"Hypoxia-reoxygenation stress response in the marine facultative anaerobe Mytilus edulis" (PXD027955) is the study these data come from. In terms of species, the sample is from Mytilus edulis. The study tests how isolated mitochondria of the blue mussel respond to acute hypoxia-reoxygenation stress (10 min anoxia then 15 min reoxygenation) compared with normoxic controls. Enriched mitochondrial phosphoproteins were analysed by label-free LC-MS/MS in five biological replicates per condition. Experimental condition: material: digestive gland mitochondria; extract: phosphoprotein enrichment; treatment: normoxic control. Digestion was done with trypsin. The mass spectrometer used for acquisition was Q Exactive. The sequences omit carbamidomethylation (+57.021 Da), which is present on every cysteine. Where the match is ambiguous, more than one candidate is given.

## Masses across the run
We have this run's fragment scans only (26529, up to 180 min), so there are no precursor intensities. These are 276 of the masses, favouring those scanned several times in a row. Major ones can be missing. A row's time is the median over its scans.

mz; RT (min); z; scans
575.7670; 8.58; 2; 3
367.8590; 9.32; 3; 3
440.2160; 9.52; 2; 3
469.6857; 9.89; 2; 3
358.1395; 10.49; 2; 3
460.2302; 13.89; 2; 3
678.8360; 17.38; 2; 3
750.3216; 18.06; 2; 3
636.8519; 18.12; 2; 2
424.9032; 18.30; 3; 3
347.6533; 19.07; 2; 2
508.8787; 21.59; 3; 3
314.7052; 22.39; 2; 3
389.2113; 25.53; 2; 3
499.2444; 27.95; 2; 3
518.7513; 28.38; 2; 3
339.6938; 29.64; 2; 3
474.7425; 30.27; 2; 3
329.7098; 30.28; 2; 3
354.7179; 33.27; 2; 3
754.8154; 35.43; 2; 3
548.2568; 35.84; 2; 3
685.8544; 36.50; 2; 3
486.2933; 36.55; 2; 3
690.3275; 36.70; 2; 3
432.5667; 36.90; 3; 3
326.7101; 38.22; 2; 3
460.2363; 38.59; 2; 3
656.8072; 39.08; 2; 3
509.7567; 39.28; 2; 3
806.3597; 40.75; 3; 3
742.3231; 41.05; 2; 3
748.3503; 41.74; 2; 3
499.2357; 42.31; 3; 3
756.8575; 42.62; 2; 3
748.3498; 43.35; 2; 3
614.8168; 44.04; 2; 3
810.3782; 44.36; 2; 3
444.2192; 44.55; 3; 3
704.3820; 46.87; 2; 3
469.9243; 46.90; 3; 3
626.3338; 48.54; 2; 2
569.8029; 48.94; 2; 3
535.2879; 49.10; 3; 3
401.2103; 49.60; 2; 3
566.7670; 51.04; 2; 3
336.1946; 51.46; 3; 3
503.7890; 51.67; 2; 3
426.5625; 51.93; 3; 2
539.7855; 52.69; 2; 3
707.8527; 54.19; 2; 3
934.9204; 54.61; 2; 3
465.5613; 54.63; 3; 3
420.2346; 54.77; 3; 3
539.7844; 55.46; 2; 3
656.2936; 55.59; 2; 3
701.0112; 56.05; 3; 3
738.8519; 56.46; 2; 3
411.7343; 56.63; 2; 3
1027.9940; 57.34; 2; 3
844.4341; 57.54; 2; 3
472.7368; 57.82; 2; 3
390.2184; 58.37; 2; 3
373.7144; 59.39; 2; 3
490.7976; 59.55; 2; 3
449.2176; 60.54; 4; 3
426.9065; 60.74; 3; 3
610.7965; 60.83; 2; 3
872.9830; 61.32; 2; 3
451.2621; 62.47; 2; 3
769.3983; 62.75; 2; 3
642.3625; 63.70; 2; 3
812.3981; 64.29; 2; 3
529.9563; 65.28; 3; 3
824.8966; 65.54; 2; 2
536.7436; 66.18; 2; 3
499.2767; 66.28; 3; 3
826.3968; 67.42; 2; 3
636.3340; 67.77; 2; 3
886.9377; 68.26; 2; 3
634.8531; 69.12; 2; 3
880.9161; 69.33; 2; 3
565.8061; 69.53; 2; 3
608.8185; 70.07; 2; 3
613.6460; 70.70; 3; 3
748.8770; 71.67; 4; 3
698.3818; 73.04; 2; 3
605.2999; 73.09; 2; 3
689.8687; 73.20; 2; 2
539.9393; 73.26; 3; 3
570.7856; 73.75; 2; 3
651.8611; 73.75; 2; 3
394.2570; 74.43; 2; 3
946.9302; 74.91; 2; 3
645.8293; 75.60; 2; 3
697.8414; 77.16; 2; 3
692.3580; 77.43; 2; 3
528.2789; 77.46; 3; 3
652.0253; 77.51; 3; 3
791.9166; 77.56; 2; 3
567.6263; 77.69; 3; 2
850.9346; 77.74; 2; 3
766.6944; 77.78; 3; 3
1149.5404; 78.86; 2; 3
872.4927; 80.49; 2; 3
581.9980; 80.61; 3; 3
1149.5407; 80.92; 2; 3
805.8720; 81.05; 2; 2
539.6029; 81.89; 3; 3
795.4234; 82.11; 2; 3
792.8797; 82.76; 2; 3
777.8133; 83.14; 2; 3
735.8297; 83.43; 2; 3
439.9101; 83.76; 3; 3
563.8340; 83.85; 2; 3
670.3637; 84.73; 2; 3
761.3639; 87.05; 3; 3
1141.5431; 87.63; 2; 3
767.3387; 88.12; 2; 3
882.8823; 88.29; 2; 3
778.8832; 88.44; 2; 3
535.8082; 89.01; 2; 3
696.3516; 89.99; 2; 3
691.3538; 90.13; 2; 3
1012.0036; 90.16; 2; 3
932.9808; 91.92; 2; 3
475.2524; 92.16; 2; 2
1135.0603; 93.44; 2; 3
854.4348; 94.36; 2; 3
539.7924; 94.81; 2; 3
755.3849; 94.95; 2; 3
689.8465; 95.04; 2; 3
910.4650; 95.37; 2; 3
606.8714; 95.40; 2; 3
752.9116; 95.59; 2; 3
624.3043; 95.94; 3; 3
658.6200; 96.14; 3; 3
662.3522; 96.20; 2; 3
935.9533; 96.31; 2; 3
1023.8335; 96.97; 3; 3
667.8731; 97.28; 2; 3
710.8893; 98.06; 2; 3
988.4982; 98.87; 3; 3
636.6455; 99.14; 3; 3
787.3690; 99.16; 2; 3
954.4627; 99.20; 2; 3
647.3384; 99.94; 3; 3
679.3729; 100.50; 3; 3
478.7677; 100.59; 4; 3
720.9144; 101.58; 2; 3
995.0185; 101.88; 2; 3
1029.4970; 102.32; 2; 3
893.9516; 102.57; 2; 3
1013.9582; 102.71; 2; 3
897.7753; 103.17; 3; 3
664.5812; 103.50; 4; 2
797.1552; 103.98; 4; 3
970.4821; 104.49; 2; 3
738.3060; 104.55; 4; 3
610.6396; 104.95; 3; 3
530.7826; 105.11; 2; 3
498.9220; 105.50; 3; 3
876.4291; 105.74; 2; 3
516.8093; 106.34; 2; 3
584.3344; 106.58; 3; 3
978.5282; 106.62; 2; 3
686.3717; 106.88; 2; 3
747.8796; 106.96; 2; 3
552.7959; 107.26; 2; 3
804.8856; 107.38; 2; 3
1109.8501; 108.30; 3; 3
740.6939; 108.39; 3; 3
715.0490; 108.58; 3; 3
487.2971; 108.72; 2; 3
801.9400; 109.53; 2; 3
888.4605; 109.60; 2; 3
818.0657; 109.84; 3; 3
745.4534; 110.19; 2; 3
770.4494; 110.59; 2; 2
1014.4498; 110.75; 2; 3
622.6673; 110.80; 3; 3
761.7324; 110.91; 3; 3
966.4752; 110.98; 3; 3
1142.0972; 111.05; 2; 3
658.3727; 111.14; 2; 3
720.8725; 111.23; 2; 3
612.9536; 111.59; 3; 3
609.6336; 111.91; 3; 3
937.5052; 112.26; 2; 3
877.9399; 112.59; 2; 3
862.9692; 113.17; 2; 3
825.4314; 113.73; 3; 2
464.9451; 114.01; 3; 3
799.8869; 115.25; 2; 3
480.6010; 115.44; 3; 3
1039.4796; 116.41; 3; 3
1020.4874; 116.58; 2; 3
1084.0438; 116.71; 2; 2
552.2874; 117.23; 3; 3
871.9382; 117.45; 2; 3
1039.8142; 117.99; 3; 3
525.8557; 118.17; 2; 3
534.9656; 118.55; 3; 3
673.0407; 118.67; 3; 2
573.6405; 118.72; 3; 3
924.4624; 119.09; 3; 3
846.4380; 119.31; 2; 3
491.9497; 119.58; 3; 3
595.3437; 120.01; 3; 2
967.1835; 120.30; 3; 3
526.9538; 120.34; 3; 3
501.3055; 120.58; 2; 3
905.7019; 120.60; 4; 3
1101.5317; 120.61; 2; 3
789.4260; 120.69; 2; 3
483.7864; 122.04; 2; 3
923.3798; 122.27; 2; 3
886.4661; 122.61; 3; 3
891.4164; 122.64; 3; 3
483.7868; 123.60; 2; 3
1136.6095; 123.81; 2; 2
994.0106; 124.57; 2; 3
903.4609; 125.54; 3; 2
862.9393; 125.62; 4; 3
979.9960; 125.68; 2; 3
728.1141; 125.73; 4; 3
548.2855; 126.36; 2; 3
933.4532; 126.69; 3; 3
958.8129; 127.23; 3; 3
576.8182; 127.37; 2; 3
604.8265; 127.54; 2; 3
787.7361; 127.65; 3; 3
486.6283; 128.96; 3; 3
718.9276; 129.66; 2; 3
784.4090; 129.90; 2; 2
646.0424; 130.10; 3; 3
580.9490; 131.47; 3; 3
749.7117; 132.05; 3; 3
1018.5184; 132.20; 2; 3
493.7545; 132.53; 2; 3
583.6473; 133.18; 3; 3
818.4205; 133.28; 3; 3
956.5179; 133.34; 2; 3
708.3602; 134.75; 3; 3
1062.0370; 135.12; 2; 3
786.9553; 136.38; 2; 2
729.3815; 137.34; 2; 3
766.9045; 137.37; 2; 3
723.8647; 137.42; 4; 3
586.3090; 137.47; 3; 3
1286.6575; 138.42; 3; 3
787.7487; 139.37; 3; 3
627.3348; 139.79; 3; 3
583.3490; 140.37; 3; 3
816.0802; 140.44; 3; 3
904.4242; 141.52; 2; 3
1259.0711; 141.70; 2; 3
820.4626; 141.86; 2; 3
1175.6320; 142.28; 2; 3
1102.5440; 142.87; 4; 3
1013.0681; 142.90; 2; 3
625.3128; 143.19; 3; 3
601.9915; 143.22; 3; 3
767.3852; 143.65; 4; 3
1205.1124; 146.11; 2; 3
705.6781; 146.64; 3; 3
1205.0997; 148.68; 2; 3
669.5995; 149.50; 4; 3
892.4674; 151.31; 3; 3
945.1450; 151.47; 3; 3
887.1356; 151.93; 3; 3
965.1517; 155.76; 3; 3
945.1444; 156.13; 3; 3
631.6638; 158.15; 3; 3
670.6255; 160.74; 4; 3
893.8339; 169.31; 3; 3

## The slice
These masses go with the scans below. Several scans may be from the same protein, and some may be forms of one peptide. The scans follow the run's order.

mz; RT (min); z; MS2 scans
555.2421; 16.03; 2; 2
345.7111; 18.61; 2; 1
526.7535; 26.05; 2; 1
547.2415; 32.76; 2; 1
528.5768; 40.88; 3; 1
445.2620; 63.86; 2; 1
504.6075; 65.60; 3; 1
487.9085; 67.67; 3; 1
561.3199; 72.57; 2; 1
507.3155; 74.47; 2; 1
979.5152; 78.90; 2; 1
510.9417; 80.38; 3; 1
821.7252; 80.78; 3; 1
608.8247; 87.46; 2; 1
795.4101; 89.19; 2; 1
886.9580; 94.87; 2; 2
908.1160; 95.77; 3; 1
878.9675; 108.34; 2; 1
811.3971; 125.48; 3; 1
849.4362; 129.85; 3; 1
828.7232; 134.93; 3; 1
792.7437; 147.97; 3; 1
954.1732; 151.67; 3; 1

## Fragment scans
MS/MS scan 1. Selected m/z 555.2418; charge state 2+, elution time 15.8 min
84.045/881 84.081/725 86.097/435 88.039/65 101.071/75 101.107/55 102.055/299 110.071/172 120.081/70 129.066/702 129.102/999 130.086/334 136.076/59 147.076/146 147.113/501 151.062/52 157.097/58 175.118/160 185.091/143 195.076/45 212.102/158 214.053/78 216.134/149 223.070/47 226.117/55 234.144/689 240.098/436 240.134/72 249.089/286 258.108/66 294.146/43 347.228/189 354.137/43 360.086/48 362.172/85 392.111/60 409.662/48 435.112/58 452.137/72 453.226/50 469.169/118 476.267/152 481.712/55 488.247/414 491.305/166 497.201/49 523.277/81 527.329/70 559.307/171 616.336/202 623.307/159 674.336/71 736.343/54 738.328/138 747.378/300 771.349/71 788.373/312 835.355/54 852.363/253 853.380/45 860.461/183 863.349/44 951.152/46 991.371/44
Sequence: EQNDM(ox)ELSK
Certainty: 0.99
Source protein: Major vault protein (MEDL_1285, A0A8S3PP89)
Fragment assignments:
84.045,E-H2O immonium
84.081,K-NH3 immonium
86.097,L/I immonium
88.039,D immonium
101.071,Q immonium
101.107,K immonium
102.055,a1
129.102,y1-H2O
130.086,y1-NH3
147.113,y1
216.134,y2-H2O
234.144,y2
240.098,b2-H2O
258.108,b2
347.228,y3
354.137,b3-H2O
392.111,int DM(ox)E
469.169,b4-H2O
476.267,y4
481.712,y8-H2O++
559.307,y5-CH4SO
623.307,y5
674.336,y6-CH4SO
738.328,y6
788.373,y7-CH4SO
835.355,y7-NH3
852.363,y7

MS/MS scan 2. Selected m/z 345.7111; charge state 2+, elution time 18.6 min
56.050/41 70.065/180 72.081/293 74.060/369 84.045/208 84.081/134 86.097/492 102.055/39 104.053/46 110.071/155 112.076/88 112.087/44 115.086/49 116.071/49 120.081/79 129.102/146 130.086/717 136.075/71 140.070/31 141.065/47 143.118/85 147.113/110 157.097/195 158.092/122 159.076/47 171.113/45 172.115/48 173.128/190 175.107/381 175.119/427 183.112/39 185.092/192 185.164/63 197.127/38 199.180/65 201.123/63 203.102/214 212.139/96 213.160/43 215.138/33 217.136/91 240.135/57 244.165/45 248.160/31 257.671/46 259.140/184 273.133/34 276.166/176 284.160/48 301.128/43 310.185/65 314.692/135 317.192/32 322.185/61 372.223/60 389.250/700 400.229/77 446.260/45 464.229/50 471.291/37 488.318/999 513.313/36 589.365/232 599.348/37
Sequence: unknown

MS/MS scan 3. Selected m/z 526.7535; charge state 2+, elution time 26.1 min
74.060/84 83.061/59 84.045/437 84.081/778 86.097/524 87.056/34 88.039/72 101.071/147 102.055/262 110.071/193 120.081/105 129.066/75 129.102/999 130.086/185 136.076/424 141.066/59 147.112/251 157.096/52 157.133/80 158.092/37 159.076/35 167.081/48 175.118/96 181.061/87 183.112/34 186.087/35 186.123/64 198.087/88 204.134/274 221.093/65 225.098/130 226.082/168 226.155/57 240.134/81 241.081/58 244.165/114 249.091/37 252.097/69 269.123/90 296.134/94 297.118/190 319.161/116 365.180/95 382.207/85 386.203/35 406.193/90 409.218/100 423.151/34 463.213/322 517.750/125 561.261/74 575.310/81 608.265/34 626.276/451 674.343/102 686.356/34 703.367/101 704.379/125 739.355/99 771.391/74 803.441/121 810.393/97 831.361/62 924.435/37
Sequence: QNAIYGSDGK
Certainty: 0.99
Source protein: CASP2 (MEDL_4902, A0A8S3PZP5)
Fragment assignments:
84.045,Q-NH3 immonium
84.081,K-NH3 immonium
86.097,L/I immonium
87.056,N immonium
88.039,D immonium
101.071,a1
129.102,y1-H2O
130.086,y1-NH3
136.076,Y immonium
147.112,y1
158.092,int NA-CO
186.087,int NA
186.123,y2-H2O
204.134,y2
221.093,int YG
225.098,b2-H2O
226.082,b2-NH3
296.134,b3-H2O
297.118,b3-NH3
319.161,y3
406.193,y4
409.218,b4-H2O
423.151,int YGSD
463.213,y5
517.750,p-H2O++
608.265,y6-H2O
626.276,y6
739.355,y7
810.393,y8
831.361,b8-H2O
924.435,y9

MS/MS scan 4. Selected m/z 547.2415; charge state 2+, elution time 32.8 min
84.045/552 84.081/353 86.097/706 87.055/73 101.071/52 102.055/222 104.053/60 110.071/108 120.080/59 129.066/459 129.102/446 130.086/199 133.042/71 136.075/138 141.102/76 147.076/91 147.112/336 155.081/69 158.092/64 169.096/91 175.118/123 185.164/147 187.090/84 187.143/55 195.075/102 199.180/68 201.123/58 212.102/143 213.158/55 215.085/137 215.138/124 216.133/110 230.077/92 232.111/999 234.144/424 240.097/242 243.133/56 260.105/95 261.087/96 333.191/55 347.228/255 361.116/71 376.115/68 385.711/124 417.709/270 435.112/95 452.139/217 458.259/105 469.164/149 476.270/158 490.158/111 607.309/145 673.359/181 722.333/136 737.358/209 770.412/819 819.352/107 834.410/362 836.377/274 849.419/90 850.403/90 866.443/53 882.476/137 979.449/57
Against scan 1, this peptide measures about 16.00 Da lighter. Recurring here: that scan's y1, y2, y3 and y4. Shifted by that mass: scan 1's y5 to 607.309, y6 to 722.333, y7 to 836.377.
Sequence: EQNDMELSK
Certainty: 0.90
Source protein: Major vault protein (MEDL_1285, A0A8S3PP89)
Fragment assignments:
84.045,E-H2O immonium
84.081,K-NH3 immonium
86.097,L/I immonium
87.055,N immonium
101.071,Q immonium
102.055,a1
104.053,M immonium
129.102,y1-H2O
130.086,y1-NH3
147.112,y1
216.133,y2-H2O
234.144,y2
240.097,b2-H2O
347.228,y3
361.116,int NDM
376.115,int DME
458.259,y4-H2O
469.164,b4-H2O
476.270,y4
490.158,int NDME
607.309,y5
722.333,y6
819.352,y7-NH3
836.377,y7

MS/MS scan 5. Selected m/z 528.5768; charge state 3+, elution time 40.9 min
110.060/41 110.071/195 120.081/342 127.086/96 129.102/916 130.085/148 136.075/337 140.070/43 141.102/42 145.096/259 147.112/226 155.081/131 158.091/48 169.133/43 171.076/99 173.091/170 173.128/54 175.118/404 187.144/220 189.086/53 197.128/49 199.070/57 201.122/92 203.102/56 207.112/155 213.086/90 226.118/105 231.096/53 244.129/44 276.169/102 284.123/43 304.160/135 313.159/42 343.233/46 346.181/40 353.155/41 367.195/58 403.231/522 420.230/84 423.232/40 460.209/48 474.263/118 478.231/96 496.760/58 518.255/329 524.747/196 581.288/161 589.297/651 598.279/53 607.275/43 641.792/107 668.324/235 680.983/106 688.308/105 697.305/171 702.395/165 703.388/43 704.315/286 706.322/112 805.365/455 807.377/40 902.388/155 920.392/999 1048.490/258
Sequence: ATESFKDTDADVER
Certainty: 0.99
Source protein: Major vault protein (MEDL_1285, A0A8S3PP89)
Fragment assignments:
120.081,F immonium
145.096,a2
155.081,b2-H2O
158.091,y1-NH3
173.091,b2
175.118,y1
203.102,int TE-CO
213.086,int TE-H2O
231.096,int TE
244.129,int KD
276.169,int FK
284.123,b3-H2O
304.160,y2
403.231,y3
478.231,int SFKD
518.255,y4
524.747,y9++
589.297,y5
598.279,y10++
641.792,y11++
697.305,y12-H2O++
704.315,y6
706.322,y12++
805.365,y7
902.388,y8-H2O
920.392,y8
1048.490,y9

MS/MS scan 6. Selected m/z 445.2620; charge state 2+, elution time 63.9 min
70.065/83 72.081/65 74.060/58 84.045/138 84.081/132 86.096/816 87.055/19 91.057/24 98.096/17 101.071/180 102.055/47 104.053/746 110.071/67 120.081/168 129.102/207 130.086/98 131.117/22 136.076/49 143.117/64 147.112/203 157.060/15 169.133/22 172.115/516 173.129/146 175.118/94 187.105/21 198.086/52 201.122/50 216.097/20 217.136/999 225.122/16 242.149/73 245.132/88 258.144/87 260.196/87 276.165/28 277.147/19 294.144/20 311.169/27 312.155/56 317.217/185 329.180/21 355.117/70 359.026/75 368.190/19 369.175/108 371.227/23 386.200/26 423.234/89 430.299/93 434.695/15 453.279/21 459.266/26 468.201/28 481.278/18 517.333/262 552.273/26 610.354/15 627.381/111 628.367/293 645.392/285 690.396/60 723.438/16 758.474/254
Sequence: MLQSLGLK
Certainty: 0.99
Source protein: Major vault protein (MEDL_1285, A0A8S3PP89)
Fragment assignments:
84.045,Q-NH3 immonium
84.081,K-NH3 immonium
86.096,L/I immonium
101.071,Q immonium
104.053,M immonium
129.102,y1-H2O
130.086,y1-NH3
147.112,y1
173.129,int SL-CO
198.086,int QS-H2O
201.122,int SL
216.097,int QS
217.136,a2
242.149,int LQ
245.132,b2
258.144,int SLG
260.196,y2
311.169,int LQS-H2O
317.217,y3
329.180,int LQS
371.227,y7-NH3++
386.200,int QSLG
430.299,y4
517.333,y5
627.381,y6-H2O
628.367,y6-NH3
645.392,y6
758.474,y7

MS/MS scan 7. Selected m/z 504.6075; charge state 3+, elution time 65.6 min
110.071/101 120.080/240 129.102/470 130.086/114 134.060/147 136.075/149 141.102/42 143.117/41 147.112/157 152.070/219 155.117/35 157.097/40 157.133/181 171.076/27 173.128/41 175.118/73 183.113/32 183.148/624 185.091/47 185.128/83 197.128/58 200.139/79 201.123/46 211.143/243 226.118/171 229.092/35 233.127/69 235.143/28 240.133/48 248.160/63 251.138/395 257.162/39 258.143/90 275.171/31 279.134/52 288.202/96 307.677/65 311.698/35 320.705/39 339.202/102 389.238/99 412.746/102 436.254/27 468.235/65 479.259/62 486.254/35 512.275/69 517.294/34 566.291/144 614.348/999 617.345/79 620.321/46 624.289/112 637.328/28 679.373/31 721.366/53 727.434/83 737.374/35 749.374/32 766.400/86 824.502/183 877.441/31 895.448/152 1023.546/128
Sequence: NLTCLLHQSNALK
Certainty: 0.35
Source protein: MTMR3_4 (MEDL_44476, A0A8S3TJK3), if the peptide is right
Fragment assignments:
110.071,H immonium
129.102,y1-H2O
130.086,y1-NH3
147.112,y1
200.139,a2
258.143,y5-NH3++

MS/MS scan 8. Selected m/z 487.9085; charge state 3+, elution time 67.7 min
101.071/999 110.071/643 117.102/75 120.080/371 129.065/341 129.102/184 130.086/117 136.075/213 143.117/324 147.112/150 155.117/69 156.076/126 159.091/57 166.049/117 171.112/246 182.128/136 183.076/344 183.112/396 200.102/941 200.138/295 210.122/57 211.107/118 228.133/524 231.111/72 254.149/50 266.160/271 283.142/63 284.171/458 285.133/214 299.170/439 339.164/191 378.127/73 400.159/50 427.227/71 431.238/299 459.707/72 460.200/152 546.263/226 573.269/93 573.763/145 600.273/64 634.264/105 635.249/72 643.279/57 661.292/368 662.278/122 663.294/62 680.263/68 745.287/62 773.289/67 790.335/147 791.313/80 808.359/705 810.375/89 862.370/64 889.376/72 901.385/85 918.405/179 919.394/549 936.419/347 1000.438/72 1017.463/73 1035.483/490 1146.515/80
Sequence: GAVAQVQFDDFHK
Certainty: 0.99
Source protein: Major vault protein (MEDL_1285, A0A8S3PP89)
Fragment assignments:
101.071,a2
110.071,H immonium
120.080,F immonium
129.065,b2
129.102,y1-H2O
130.086,y1-NH3
143.117,int AV-CO
147.112,y1
171.112,int AV
200.102,int AQ
200.138,a3
210.122,b3-H2O
228.133,b3
266.160,y2-H2O
284.171,y2
285.133,int FH
299.170,b4
378.127,int FDD
400.159,int DFH
427.227,b5
431.238,y3
459.707,y7-H2O++
460.200,y7-NH3++
546.263,y4
573.269,y9-H2O++
573.763,y9-NH3++
643.279,y5-H2O
661.292,y5
808.359,y6
918.405,y7-H2O
919.394,y7-NH3
936.419,y7
1035.483,y8
1146.515,y9-NH3

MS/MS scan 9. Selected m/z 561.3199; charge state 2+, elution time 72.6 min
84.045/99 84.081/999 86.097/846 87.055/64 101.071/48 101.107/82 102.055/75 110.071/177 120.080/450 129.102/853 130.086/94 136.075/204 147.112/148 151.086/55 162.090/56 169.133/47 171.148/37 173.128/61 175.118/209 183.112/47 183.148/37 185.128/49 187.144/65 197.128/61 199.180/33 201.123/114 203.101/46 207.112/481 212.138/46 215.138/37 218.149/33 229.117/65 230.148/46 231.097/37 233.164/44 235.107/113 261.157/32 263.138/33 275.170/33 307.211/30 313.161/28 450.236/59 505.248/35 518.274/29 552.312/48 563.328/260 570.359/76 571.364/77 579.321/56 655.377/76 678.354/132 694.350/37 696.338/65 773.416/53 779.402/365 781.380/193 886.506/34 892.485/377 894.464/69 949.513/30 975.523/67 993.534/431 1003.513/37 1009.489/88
Sequence: KTITDIFQR
Certainty: 0.99
Source protein: HLCS (MEDL_61781, A0A8S3V5V8)
Fragment assignments:
84.045,Q-NH3 immonium
84.081,K-NH3 immonium
86.097,L/I immonium
101.071,Q immonium
101.107,a1
120.080,F immonium
175.118,y1
212.138,b2-H2O
230.148,b2
552.312,p-H2O++
563.328,y4
678.354,y5
779.402,y6
892.485,y7
975.523,y8-H2O
993.534,y8
Another precursor seems to contribute: LDISDEFKR (2+), giving b2 229.117, y4 579.321, y5 694.350, y6 781.380, y7 894.464, y8 1009.489

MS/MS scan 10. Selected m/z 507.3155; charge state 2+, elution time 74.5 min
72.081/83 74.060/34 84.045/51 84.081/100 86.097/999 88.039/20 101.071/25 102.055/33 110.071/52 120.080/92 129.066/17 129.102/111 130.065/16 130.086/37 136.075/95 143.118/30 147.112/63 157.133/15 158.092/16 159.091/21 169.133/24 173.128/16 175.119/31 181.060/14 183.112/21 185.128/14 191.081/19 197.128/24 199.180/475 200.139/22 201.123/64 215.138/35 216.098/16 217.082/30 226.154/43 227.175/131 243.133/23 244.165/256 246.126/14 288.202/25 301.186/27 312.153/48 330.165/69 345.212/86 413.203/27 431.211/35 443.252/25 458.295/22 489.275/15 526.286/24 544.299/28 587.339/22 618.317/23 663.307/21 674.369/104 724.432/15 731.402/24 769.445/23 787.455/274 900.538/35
Sequence: IILSEITPK
Certainty: 0.99
Source protein: HLCS (MEDL_61781, A0A8S3V5V8)
Fragment assignments:
74.060,T immonium
84.045,E-H2O immonium
84.081,K-NH3 immonium
86.097,L/I immonium
102.055,E immonium
129.102,y1-H2O
130.086,y1-NH3
147.112,y1
173.128,int LS-CO
183.112,int LS-H2O
197.128,int IT-H2O
199.180,a2
201.123,int LS
215.138,int IT
217.082,int SE
226.154,y2-H2O
227.175,b2
243.133,int EI
244.165,y2
312.153,int LSE-H2O
330.165,int LSE
345.212,y3
431.211,int SEIT
443.252,int ILSE
458.295,y4
587.339,y5
674.369,y6
769.445,y7-H2O
787.455,y7
900.538,y8

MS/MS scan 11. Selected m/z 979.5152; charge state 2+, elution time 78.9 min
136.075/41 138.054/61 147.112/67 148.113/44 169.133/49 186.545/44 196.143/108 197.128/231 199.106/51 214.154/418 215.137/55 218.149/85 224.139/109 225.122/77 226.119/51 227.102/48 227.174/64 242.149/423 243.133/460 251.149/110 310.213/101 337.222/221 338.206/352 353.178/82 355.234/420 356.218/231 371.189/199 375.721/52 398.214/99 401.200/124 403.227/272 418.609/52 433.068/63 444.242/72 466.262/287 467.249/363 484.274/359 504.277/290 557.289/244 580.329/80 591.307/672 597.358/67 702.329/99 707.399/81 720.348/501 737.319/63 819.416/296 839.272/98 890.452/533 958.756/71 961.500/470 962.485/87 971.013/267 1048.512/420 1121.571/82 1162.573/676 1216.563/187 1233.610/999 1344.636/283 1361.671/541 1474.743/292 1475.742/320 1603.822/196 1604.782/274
Sequence: QLLELQANSAAVESTGQAK
Certainty: 0.99
Source protein: Major vault protein (MEDL_1285, A0A8S3PP89)
Fragment assignments:
147.112,y1
214.154,a2
215.137,int LE-CO
218.149,y2
224.139,b2-H2O
225.122,b2-NH3
227.174,int LL
242.149,b2
243.133,int LE
337.222,b3-H2O
338.206,b3-NH3
353.178,int ELQ-H2O
355.234,b3
356.218,int LLE
371.189,int ELQ
403.227,y4
466.262,b4-H2O
467.249,b4-NH3
484.274,b4
504.277,y5
580.329,b5-NH3
591.307,y6
597.358,b5
702.329,y7-H2O
707.399,b6-H2O
720.348,y7
819.416,y8
890.452,y9
961.500,y10
1048.512,y11
1162.573,y12
1216.563,y13-NH3
1233.610,y13
1344.636,y14-NH3
1361.671,y14
1474.743,y15
1475.742,y15 M+1

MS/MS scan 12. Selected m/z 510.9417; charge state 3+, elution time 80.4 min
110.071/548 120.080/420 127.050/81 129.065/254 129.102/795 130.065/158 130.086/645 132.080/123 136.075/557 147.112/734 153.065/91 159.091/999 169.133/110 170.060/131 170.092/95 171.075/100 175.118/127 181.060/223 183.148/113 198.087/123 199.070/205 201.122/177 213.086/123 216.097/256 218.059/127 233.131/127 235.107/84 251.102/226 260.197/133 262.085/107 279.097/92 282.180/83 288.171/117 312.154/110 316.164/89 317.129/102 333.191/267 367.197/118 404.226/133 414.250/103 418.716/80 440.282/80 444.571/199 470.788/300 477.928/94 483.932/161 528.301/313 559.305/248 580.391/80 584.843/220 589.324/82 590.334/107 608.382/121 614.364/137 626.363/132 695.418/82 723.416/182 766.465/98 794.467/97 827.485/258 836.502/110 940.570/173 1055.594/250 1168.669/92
Sequence: TNM(ox)LDLGRPIAWK
Certainty: 0.99
Source protein: HLCS (MEDL_61781, A0A8S3V5V8)
Fragment assignments:
129.102,y1-H2O
130.086,y1-NH3
147.112,y1
159.091,W immonium
198.087,b2-H2O
199.070,b2-NH3
216.097,b2
262.085,int NM(ox)
282.180,int PIA
316.164,y2-NH3
333.191,y2
404.226,y3
414.250,y7++
470.788,y8++
528.301,y9++
584.843,y10++
614.364,y5
827.485,y7
940.570,y8
1055.594,y9
1168.669,y10

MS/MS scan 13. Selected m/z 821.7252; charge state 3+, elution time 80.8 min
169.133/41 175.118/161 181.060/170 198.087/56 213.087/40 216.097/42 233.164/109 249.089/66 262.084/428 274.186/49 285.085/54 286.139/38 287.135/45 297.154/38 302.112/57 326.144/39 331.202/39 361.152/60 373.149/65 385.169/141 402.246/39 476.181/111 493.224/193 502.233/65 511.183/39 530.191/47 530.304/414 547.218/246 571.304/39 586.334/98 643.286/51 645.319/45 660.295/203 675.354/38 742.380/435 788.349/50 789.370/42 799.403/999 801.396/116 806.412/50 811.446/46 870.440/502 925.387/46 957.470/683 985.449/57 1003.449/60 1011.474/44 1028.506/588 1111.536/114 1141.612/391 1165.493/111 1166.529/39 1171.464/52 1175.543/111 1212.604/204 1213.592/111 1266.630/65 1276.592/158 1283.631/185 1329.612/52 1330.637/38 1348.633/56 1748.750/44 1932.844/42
Sequence: NM(ox)VDAIGANTLATM(ox)ASAGPDQQVR
Certainty: 0.99
Source protein: Major vault protein (MEDL_1285, A0A8S3PP89)
Fragment assignments:
175.118,y1
198.087,b2-CH4SO
213.087,int PD
216.097,int NT
249.089,int TM(ox)
262.084,b2
274.186,y2
286.139,int VDA
287.135,int ANT
297.154,b3-CH4SO
361.152,b3
402.246,y3
476.181,b4
530.191,b5-NH3
530.304,y4
547.218,b5
660.295,b6
742.380,y6
799.403,y7
870.440,y8
957.470,y9
1003.449,b10
1011.474,y10-NH3
1028.506,y10
1175.543,y11
1276.592,y12
1283.631,y13-CH4SO
1329.612,y13-H2O

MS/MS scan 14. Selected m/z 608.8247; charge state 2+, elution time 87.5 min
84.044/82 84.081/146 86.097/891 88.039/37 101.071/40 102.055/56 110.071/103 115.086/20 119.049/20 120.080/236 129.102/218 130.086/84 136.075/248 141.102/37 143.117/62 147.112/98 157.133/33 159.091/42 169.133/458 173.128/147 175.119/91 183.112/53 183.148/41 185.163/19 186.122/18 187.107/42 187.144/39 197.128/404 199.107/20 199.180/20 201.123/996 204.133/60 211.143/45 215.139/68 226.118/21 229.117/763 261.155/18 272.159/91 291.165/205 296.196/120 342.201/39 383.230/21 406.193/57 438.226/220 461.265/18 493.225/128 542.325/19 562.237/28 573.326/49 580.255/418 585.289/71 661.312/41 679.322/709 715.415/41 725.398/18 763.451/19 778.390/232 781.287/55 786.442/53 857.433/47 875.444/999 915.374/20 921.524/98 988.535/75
Sequence: DLLPVVSSDSGK
Certainty: 0.99
Source protein: HLCS (MEDL_61781, A0A8S3V5V8)
Fragment assignments:
84.081,K-NH3 immonium
86.097,L/I immonium
88.039,a1
129.102,y1-H2O
130.086,y1-NH3
147.112,y1
169.133,int PV-CO
183.148,int LP-CO
186.122,y2-H2O
187.107,y2-NH3
197.128,int PV
201.123,a2
204.133,y2
211.143,int LP
229.117,b2
291.165,y3
296.196,int PVV
342.201,b3
383.230,int PVVS
406.193,y4
438.226,y9++
493.225,y5
580.255,y6
585.289,int PVVSSD
661.312,y7-H2O
679.322,y7
778.390,y8
857.433,y9-H2O
875.444,y9
988.535,y10

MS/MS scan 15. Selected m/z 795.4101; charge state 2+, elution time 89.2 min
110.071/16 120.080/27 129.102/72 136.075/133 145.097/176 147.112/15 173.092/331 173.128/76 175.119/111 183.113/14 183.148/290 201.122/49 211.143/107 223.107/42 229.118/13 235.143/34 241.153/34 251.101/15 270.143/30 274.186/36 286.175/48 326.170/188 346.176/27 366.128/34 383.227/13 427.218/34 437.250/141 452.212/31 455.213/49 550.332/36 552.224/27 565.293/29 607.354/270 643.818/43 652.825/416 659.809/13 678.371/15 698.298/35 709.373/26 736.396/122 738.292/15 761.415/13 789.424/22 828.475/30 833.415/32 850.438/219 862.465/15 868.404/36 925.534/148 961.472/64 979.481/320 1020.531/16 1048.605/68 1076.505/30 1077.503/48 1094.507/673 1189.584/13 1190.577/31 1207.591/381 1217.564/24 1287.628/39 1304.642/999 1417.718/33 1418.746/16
Sequence: TAIPLDENEGIYVR
Certainty: 0.50
Other candidates: TALPLDENEGIYVR [0.50]
The I/L forms fit the peaks equally well.
Source protein: Major vault protein (MEDL_1285, A0A8S3PP89)
Fragment assignments, assuming the first:
136.075,Y immonium
145.097,a2
173.092,b2
175.119,y1
183.148,int IP-CO
201.122,int LD-CO
211.143,int IP
229.118,int LD
274.186,y2
286.175,b3
326.170,int PLD
383.227,b4
437.250,y3
455.213,int PLDE
550.332,y4
607.354,y5
643.818,y11-H2O++
652.825,y11++
698.298,int PLDENE
709.373,y12++
736.396,y6
833.415,y7-NH3
850.438,y7
961.472,y8-H2O
979.481,y8
1076.505,y9-H2O
1094.507,y9
1189.584,y10-H2O
1207.591,y10
1287.628,y11-NH3
1304.642,y11
1417.718,y12

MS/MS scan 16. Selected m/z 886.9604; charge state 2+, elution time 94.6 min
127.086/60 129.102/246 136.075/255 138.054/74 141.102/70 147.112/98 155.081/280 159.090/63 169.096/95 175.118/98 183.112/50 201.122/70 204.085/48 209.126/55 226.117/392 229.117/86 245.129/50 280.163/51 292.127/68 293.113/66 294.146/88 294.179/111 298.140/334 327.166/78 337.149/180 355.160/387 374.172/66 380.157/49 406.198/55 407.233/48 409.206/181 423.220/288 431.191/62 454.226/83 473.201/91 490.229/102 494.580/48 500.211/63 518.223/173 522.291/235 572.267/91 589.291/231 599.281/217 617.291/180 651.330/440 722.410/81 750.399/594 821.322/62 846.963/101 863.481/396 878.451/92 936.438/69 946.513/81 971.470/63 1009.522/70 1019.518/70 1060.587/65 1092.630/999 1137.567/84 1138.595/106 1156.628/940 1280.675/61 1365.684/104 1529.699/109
Sequence: GPAEYVPPVEVEVIM(ox)K
Certainty: 0.99
Source protein: Major vault protein (MEDL_1285, A0A8S3PP89)
Fragment assignments:
127.086,a2
129.102,y1-H2O
136.075,Y immonium
147.112,y1
155.081,b2
226.117,b3
294.146,y2
294.179,int VPP
298.140,int PAE
327.166,a4
337.149,b4-H2O
355.160,b4
407.233,y3
423.220,int PPVE
490.229,a5
500.211,b5-H2O
518.223,b5
522.291,int PPVEV
599.281,b6-H2O
617.291,b6
651.330,int PPVEVE
878.451,p-NH3++
1092.630,y10-CH4SO
1156.628,y10

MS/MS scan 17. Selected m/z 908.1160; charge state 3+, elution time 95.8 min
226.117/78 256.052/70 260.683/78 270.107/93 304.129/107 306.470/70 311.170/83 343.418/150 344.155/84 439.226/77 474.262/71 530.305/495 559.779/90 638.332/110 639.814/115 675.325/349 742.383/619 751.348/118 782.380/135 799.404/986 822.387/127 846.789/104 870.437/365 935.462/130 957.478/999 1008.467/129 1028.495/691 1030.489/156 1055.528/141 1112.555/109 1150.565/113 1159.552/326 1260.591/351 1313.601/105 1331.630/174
Compared with scan 13, the neutral mass is about 259.17 Da heavier. Shared peaks include scan 13's y4, y6, y7, y8, y9 and y10.
Sequence: FKNM(ox)VDAIGANTLATMASAGPDQQVR
Certainty: 0.99
Source protein: Major vault protein (MEDL_1285, A0A8S3PP89)
Fragment assignments:
226.117,int AGP
270.107,int GPD
304.129,int ATM
344.155,int GANT
530.305,y4
639.814,b12++
742.383,y6
751.348,b6
782.380,b15++
799.404,y7
822.387,b7
870.437,y8
935.462,b8
957.478,y9
1028.495,y10
1030.489,b21-H2O++
1159.552,y11
1260.591,y12
1313.601,y13-H2O
1331.630,y13

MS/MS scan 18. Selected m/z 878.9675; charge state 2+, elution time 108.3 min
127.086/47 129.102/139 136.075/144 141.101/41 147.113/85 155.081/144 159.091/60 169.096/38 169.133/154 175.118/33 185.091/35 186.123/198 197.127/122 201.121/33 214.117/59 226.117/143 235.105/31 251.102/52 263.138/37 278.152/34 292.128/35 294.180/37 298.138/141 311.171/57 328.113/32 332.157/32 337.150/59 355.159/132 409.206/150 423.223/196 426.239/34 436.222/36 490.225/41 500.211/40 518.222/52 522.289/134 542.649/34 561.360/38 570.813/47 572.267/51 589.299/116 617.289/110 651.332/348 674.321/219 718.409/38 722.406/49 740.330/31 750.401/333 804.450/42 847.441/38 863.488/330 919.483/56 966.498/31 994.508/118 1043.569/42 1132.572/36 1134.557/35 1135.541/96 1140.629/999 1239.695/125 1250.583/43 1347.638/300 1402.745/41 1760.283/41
Against scan 16, the neutral mass is about 15.99 Da lighter. Recurring here: that scan's b2, b3, b4, b5, b6 and y1. Moved by the same mass: scan 16's y10 to 1140.629.
Sequence: GPAEYVPPVEVEVIMK
Certainty: 0.99
Source protein: Major vault protein (MEDL_1285, A0A8S3PP89)
Fragment assignments:
127.086,a2
129.102,y1-H2O
136.075,Y immonium
147.113,y1
155.081,b2
226.117,b3
278.152,y2
294.180,int VPP
298.138,int PAE
337.150,b4-H2O
355.159,b4
423.223,int PPVE
490.225,a5
500.211,b5-H2O
518.222,b5
522.289,y9++
570.813,y10++
589.299,a6
617.289,b6
651.332,int PPVEVE
718.409,y6
1043.569,y9
1140.629,y10
1239.695,y11
1402.745,y12

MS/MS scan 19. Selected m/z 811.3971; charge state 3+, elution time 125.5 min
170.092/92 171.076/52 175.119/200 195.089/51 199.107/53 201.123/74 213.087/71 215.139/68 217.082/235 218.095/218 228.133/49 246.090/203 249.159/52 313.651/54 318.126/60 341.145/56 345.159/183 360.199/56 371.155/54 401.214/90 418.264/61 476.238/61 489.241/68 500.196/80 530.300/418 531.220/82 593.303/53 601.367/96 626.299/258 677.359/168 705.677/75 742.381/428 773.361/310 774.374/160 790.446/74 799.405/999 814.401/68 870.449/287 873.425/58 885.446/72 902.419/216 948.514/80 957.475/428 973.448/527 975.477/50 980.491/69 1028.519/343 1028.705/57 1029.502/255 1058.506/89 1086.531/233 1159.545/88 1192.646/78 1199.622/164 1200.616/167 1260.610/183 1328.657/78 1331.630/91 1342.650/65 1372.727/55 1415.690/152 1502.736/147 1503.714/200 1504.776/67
Sequence: NMVDAIGANTLATMASAGPDQQVR selected as M+1
Certainty: 0.95
Source protein: Major vault protein (MEDL_1285, A0A8S3PP89)
Fragment assignments:
175.119,y1
213.087,int PD
215.139,int TL
218.095,a2
228.133,int QV
246.090,b2
341.145,int PDQ
345.159,b3
530.300,y4
531.220,b5
626.299,b6-H2O
742.381,y6
799.405,y7
870.449,y8
885.446,y18-H2O++
957.475,y9
1028.519,y10
1159.545,y11
1260.610,y12
1331.630,y13

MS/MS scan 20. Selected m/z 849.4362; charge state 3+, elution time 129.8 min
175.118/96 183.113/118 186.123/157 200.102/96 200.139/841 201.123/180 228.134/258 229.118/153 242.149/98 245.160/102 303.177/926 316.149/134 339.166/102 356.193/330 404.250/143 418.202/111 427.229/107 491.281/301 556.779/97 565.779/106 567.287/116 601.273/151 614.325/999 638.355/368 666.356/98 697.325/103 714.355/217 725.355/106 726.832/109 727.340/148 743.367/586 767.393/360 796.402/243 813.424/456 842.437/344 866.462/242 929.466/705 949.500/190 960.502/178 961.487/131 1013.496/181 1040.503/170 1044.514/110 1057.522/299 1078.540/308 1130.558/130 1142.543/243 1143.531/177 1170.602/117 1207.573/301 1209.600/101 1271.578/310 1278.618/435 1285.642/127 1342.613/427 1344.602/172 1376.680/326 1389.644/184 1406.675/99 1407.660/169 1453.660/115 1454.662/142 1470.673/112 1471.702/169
Sequence: FPQNNLVFTSIDIQSVEPVDQR
Certainty: 0.99
Source protein: Major vault protein (MEDL_1285, A0A8S3PP89)
Fragment assignments:
175.118,y1
183.113,int SI-H2O
201.123,int SI
229.118,int ID
242.149,int IQ
303.177,y2
316.149,int SID
418.202,y3
567.287,int PQNNL
601.273,b5
614.325,y5
666.356,int PQNNLV
697.325,b6-NH3
714.355,b6
725.355,y6-H2O
743.367,y6
796.402,b7-NH3
813.424,b7
842.437,y7
929.466,y8
1040.503,y9-NH3
1044.514,b9-NH3
1057.522,y9
1078.540,y19-H2O++
1130.558,b10-H2O
1170.602,y10
1285.642,y11
1376.680,b12
Another precursor seems to contribute: NIQAEEM(ox)VEFSSGLK (2+), giving b2 228.134, b3 356.193, y4 404.250, b4 427.229, y5 491.281, y7 767.393, y8 866.462, y9 1013.496, y10 1142.543, y11 1271.578, y12 1342.613, y13 1470.673

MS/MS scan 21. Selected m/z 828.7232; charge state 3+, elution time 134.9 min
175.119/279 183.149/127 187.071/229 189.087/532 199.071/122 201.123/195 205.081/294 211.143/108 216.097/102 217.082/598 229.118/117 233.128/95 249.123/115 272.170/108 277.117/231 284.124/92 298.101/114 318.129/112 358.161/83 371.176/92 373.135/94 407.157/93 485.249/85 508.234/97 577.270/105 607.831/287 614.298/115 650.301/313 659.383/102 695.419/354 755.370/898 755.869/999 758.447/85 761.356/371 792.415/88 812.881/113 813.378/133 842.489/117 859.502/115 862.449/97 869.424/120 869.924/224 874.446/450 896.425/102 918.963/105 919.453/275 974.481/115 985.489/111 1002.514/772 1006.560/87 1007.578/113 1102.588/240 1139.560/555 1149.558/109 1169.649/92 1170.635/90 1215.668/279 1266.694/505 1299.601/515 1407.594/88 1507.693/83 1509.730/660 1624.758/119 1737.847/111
Sequence: SETDSQVLDPICHQLFEFYR
Certainty: 0.99
Source protein: FAM126 (MEDL_17735, A0A8S3R8M4)
Fragment assignments:
175.119,y1
183.149,int PI-CO
189.087,a2
199.071,b2-H2O
201.123,int LD-CO
211.143,int PI
216.097,int SQ
217.082,b2
229.118,int LD
249.123,int FE-CO
277.117,int FE
318.129,b3
371.176,int PIC
485.249,y3
508.234,int PICH
614.298,y4
650.301,y9++
755.370,y11++
755.869,y11++ M+1
761.356,y5
812.881,y12++
813.378,y12++ M+1
869.424,y13++
869.924,y13++ M+1
874.446,y6
918.963,y14++
974.481,y15-NH3++
985.489,y7-NH3
1002.514,y7
1139.560,y8
1299.601,y9
1509.730,y11
1624.758,y12
1737.847,y13

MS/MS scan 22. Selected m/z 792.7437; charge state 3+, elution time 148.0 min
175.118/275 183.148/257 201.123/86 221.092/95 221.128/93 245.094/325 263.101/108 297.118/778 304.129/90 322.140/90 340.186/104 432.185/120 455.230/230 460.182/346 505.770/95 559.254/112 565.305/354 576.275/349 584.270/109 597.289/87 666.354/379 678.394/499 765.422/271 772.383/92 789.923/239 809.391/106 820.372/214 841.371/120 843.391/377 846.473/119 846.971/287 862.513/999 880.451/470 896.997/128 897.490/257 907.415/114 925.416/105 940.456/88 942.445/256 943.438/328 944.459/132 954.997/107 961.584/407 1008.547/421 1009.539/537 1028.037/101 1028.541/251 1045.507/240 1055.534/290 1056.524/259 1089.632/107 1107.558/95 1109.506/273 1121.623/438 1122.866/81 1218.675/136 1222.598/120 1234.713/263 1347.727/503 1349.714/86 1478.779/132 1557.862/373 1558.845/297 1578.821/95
Sequence: YGTFDTLTDQLLKDVSYIQR
Certainty: 0.99
Source protein: HLCS (MEDL_61781, A0A8S3V5V8)
Fragment assignments:
175.118,y1
221.092,b2
304.129,b3-H2O
322.140,b3
666.354,y5
765.422,y6
789.923,y13++
846.473,y14++
880.451,y7
896.997,y15++
1008.547,y8
1028.037,y17++
1121.623,y9
1234.713,y10
Another precursor seems to contribute: QGQYVPM(ox)PIEEQVAIIYAGVR (3+), giving y5 565.305, b5 576.275, y6 678.394, y8 862.513, y9 961.584, y10 1089.632, y11 1218.675, y12 1347.727, y14 1557.862

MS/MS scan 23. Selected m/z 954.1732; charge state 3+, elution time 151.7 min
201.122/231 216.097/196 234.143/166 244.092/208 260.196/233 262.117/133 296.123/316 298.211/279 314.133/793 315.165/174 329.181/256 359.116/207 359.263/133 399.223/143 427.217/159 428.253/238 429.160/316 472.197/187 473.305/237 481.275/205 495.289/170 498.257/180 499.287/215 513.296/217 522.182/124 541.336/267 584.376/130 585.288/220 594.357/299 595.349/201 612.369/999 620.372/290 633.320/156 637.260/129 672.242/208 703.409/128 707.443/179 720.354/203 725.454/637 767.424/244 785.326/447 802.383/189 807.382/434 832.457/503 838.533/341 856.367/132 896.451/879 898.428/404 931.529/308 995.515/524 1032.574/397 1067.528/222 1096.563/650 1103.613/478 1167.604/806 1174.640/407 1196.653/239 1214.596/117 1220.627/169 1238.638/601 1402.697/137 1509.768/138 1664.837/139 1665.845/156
Sequence: AILSQVLLDQDPTDIAATVEM(ox)FNVLK
Certainty: 0.99
Source protein: HLCS (MEDL_61781, A0A8S3V5V8)
Fragment assignments:
201.122,int LS
216.097,int SQ
244.092,int DQ
260.196,y2
262.117,int FN
296.123,int DPT-H2O
298.211,b3
314.133,int DPT
315.165,int SQV
329.181,int LSQ
359.116,int DQD
359.263,y3
427.217,int PTDI
429.160,int DPTD
473.305,y4
495.289,b5-H2O
498.257,y8++
513.296,b5
584.376,a6
594.357,b6-H2O
595.349,b6-NH3
612.369,b6
620.372,y5
703.409,y6-CH4SO
707.443,b7-H2O
725.454,b7
832.457,y7-CH4SO
838.533,b8
896.451,y7
995.515,y8
1096.563,y9
1167.604,y10
1174.640,y11-CH4SO
1196.653,b11
1220.627,y11-H2O
1238.638,y11
1509.768,b14
1664.837,y15
1665.845,y15 M+1

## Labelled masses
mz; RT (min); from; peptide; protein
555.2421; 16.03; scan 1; EQNDM(ox)ELSK; Major vault protein (A0A8S3PP89)
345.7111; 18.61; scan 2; unknown; -
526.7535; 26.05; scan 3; QNAIYGSDGK; CASP2 (A0A8S3PZP5)
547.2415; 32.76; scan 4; EQNDMELSK; Major vault protein (A0A8S3PP89)
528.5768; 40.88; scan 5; ATESFKDTDADVER; Major vault protein (A0A8S3PP89)
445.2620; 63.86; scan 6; MLQSLGLK; Major vault protein (A0A8S3PP89)
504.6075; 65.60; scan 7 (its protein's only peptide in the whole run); NLTCLLHQSNALK (only a guess); MTMR3_4 (A0A8S3TJK3), if the peptide is right (rests on one peptide)
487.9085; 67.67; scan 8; GAVAQVQFDDFHK; Major vault protein (A0A8S3PP89)
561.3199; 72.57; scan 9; KTITDIFQR; HLCS (A0A8S3V5V8)
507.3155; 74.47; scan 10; IILSEITPK; HLCS (A0A8S3V5V8)
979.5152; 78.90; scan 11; QLLELQANSAAVESTGQAK; Major vault protein (A0A8S3PP89)
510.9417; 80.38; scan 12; TNM(ox)LDLGRPIAWK; HLCS (A0A8S3V5V8)
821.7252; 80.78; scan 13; NM(ox)VDAIGANTLATM(ox)ASAGPDQQVR; Major vault protein (A0A8S3PP89)
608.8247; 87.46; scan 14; DLLPVVSSDSGK; HLCS (A0A8S3V5V8)
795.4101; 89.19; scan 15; TAIPLDENEGIYVR (I or L uncertain); Major vault protein (A0A8S3PP89)
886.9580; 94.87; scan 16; GPAEYVPPVEVEVIM(ox)K; Major vault protein (A0A8S3PP89)
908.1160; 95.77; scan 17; FKNM(ox)VDAIGANTLATMASAGPDQQVR; Major vault protein (A0A8S3PP89)
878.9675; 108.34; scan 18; GPAEYVPPVEVEVIMK; Major vault protein (A0A8S3PP89)
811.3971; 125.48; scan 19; NMVDAIGANTLATMASAGPDQQVR selected as M+1; Major vault protein (A0A8S3PP89)
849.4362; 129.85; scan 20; FPQNNLVFTSIDIQSVEPVDQR; Major vault protein (A0A8S3PP89)
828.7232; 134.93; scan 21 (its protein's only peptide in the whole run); SETDSQVLDPICHQLFEFYR; FAM126 (A0A8S3R8M4) (rests on one peptide)
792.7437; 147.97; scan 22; YGTFDTLTDQLLKDVSYIQR; HLCS (A0A8S3V5V8)
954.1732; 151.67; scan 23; AILSQVLLDQDPTDIAATVEM(ox)FNVLK; HLCS (A0A8S3V5V8)

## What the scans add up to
- Scans 1, 4, 5, 6, 8, 11, 13, 15, 16, 17, 18, 19 and 20: 10 peptides of Major vault protein (MEDL_1285, A0A8S3PP89). These scans cover residues 364-377, 387-402, 404-417, 578-590, 615-636, 692-710, 762-770 and 782-815 of its 854 residues.
- Scans 9, 10, 12, 14, 22 and 23: 6 peptides of HLCS (MEDL_61781, A0A8S3V5V8). These scans cover residues 27-35, 43-62, 71-79, 131-143, 412-437 and 481-492 of its 668 residues.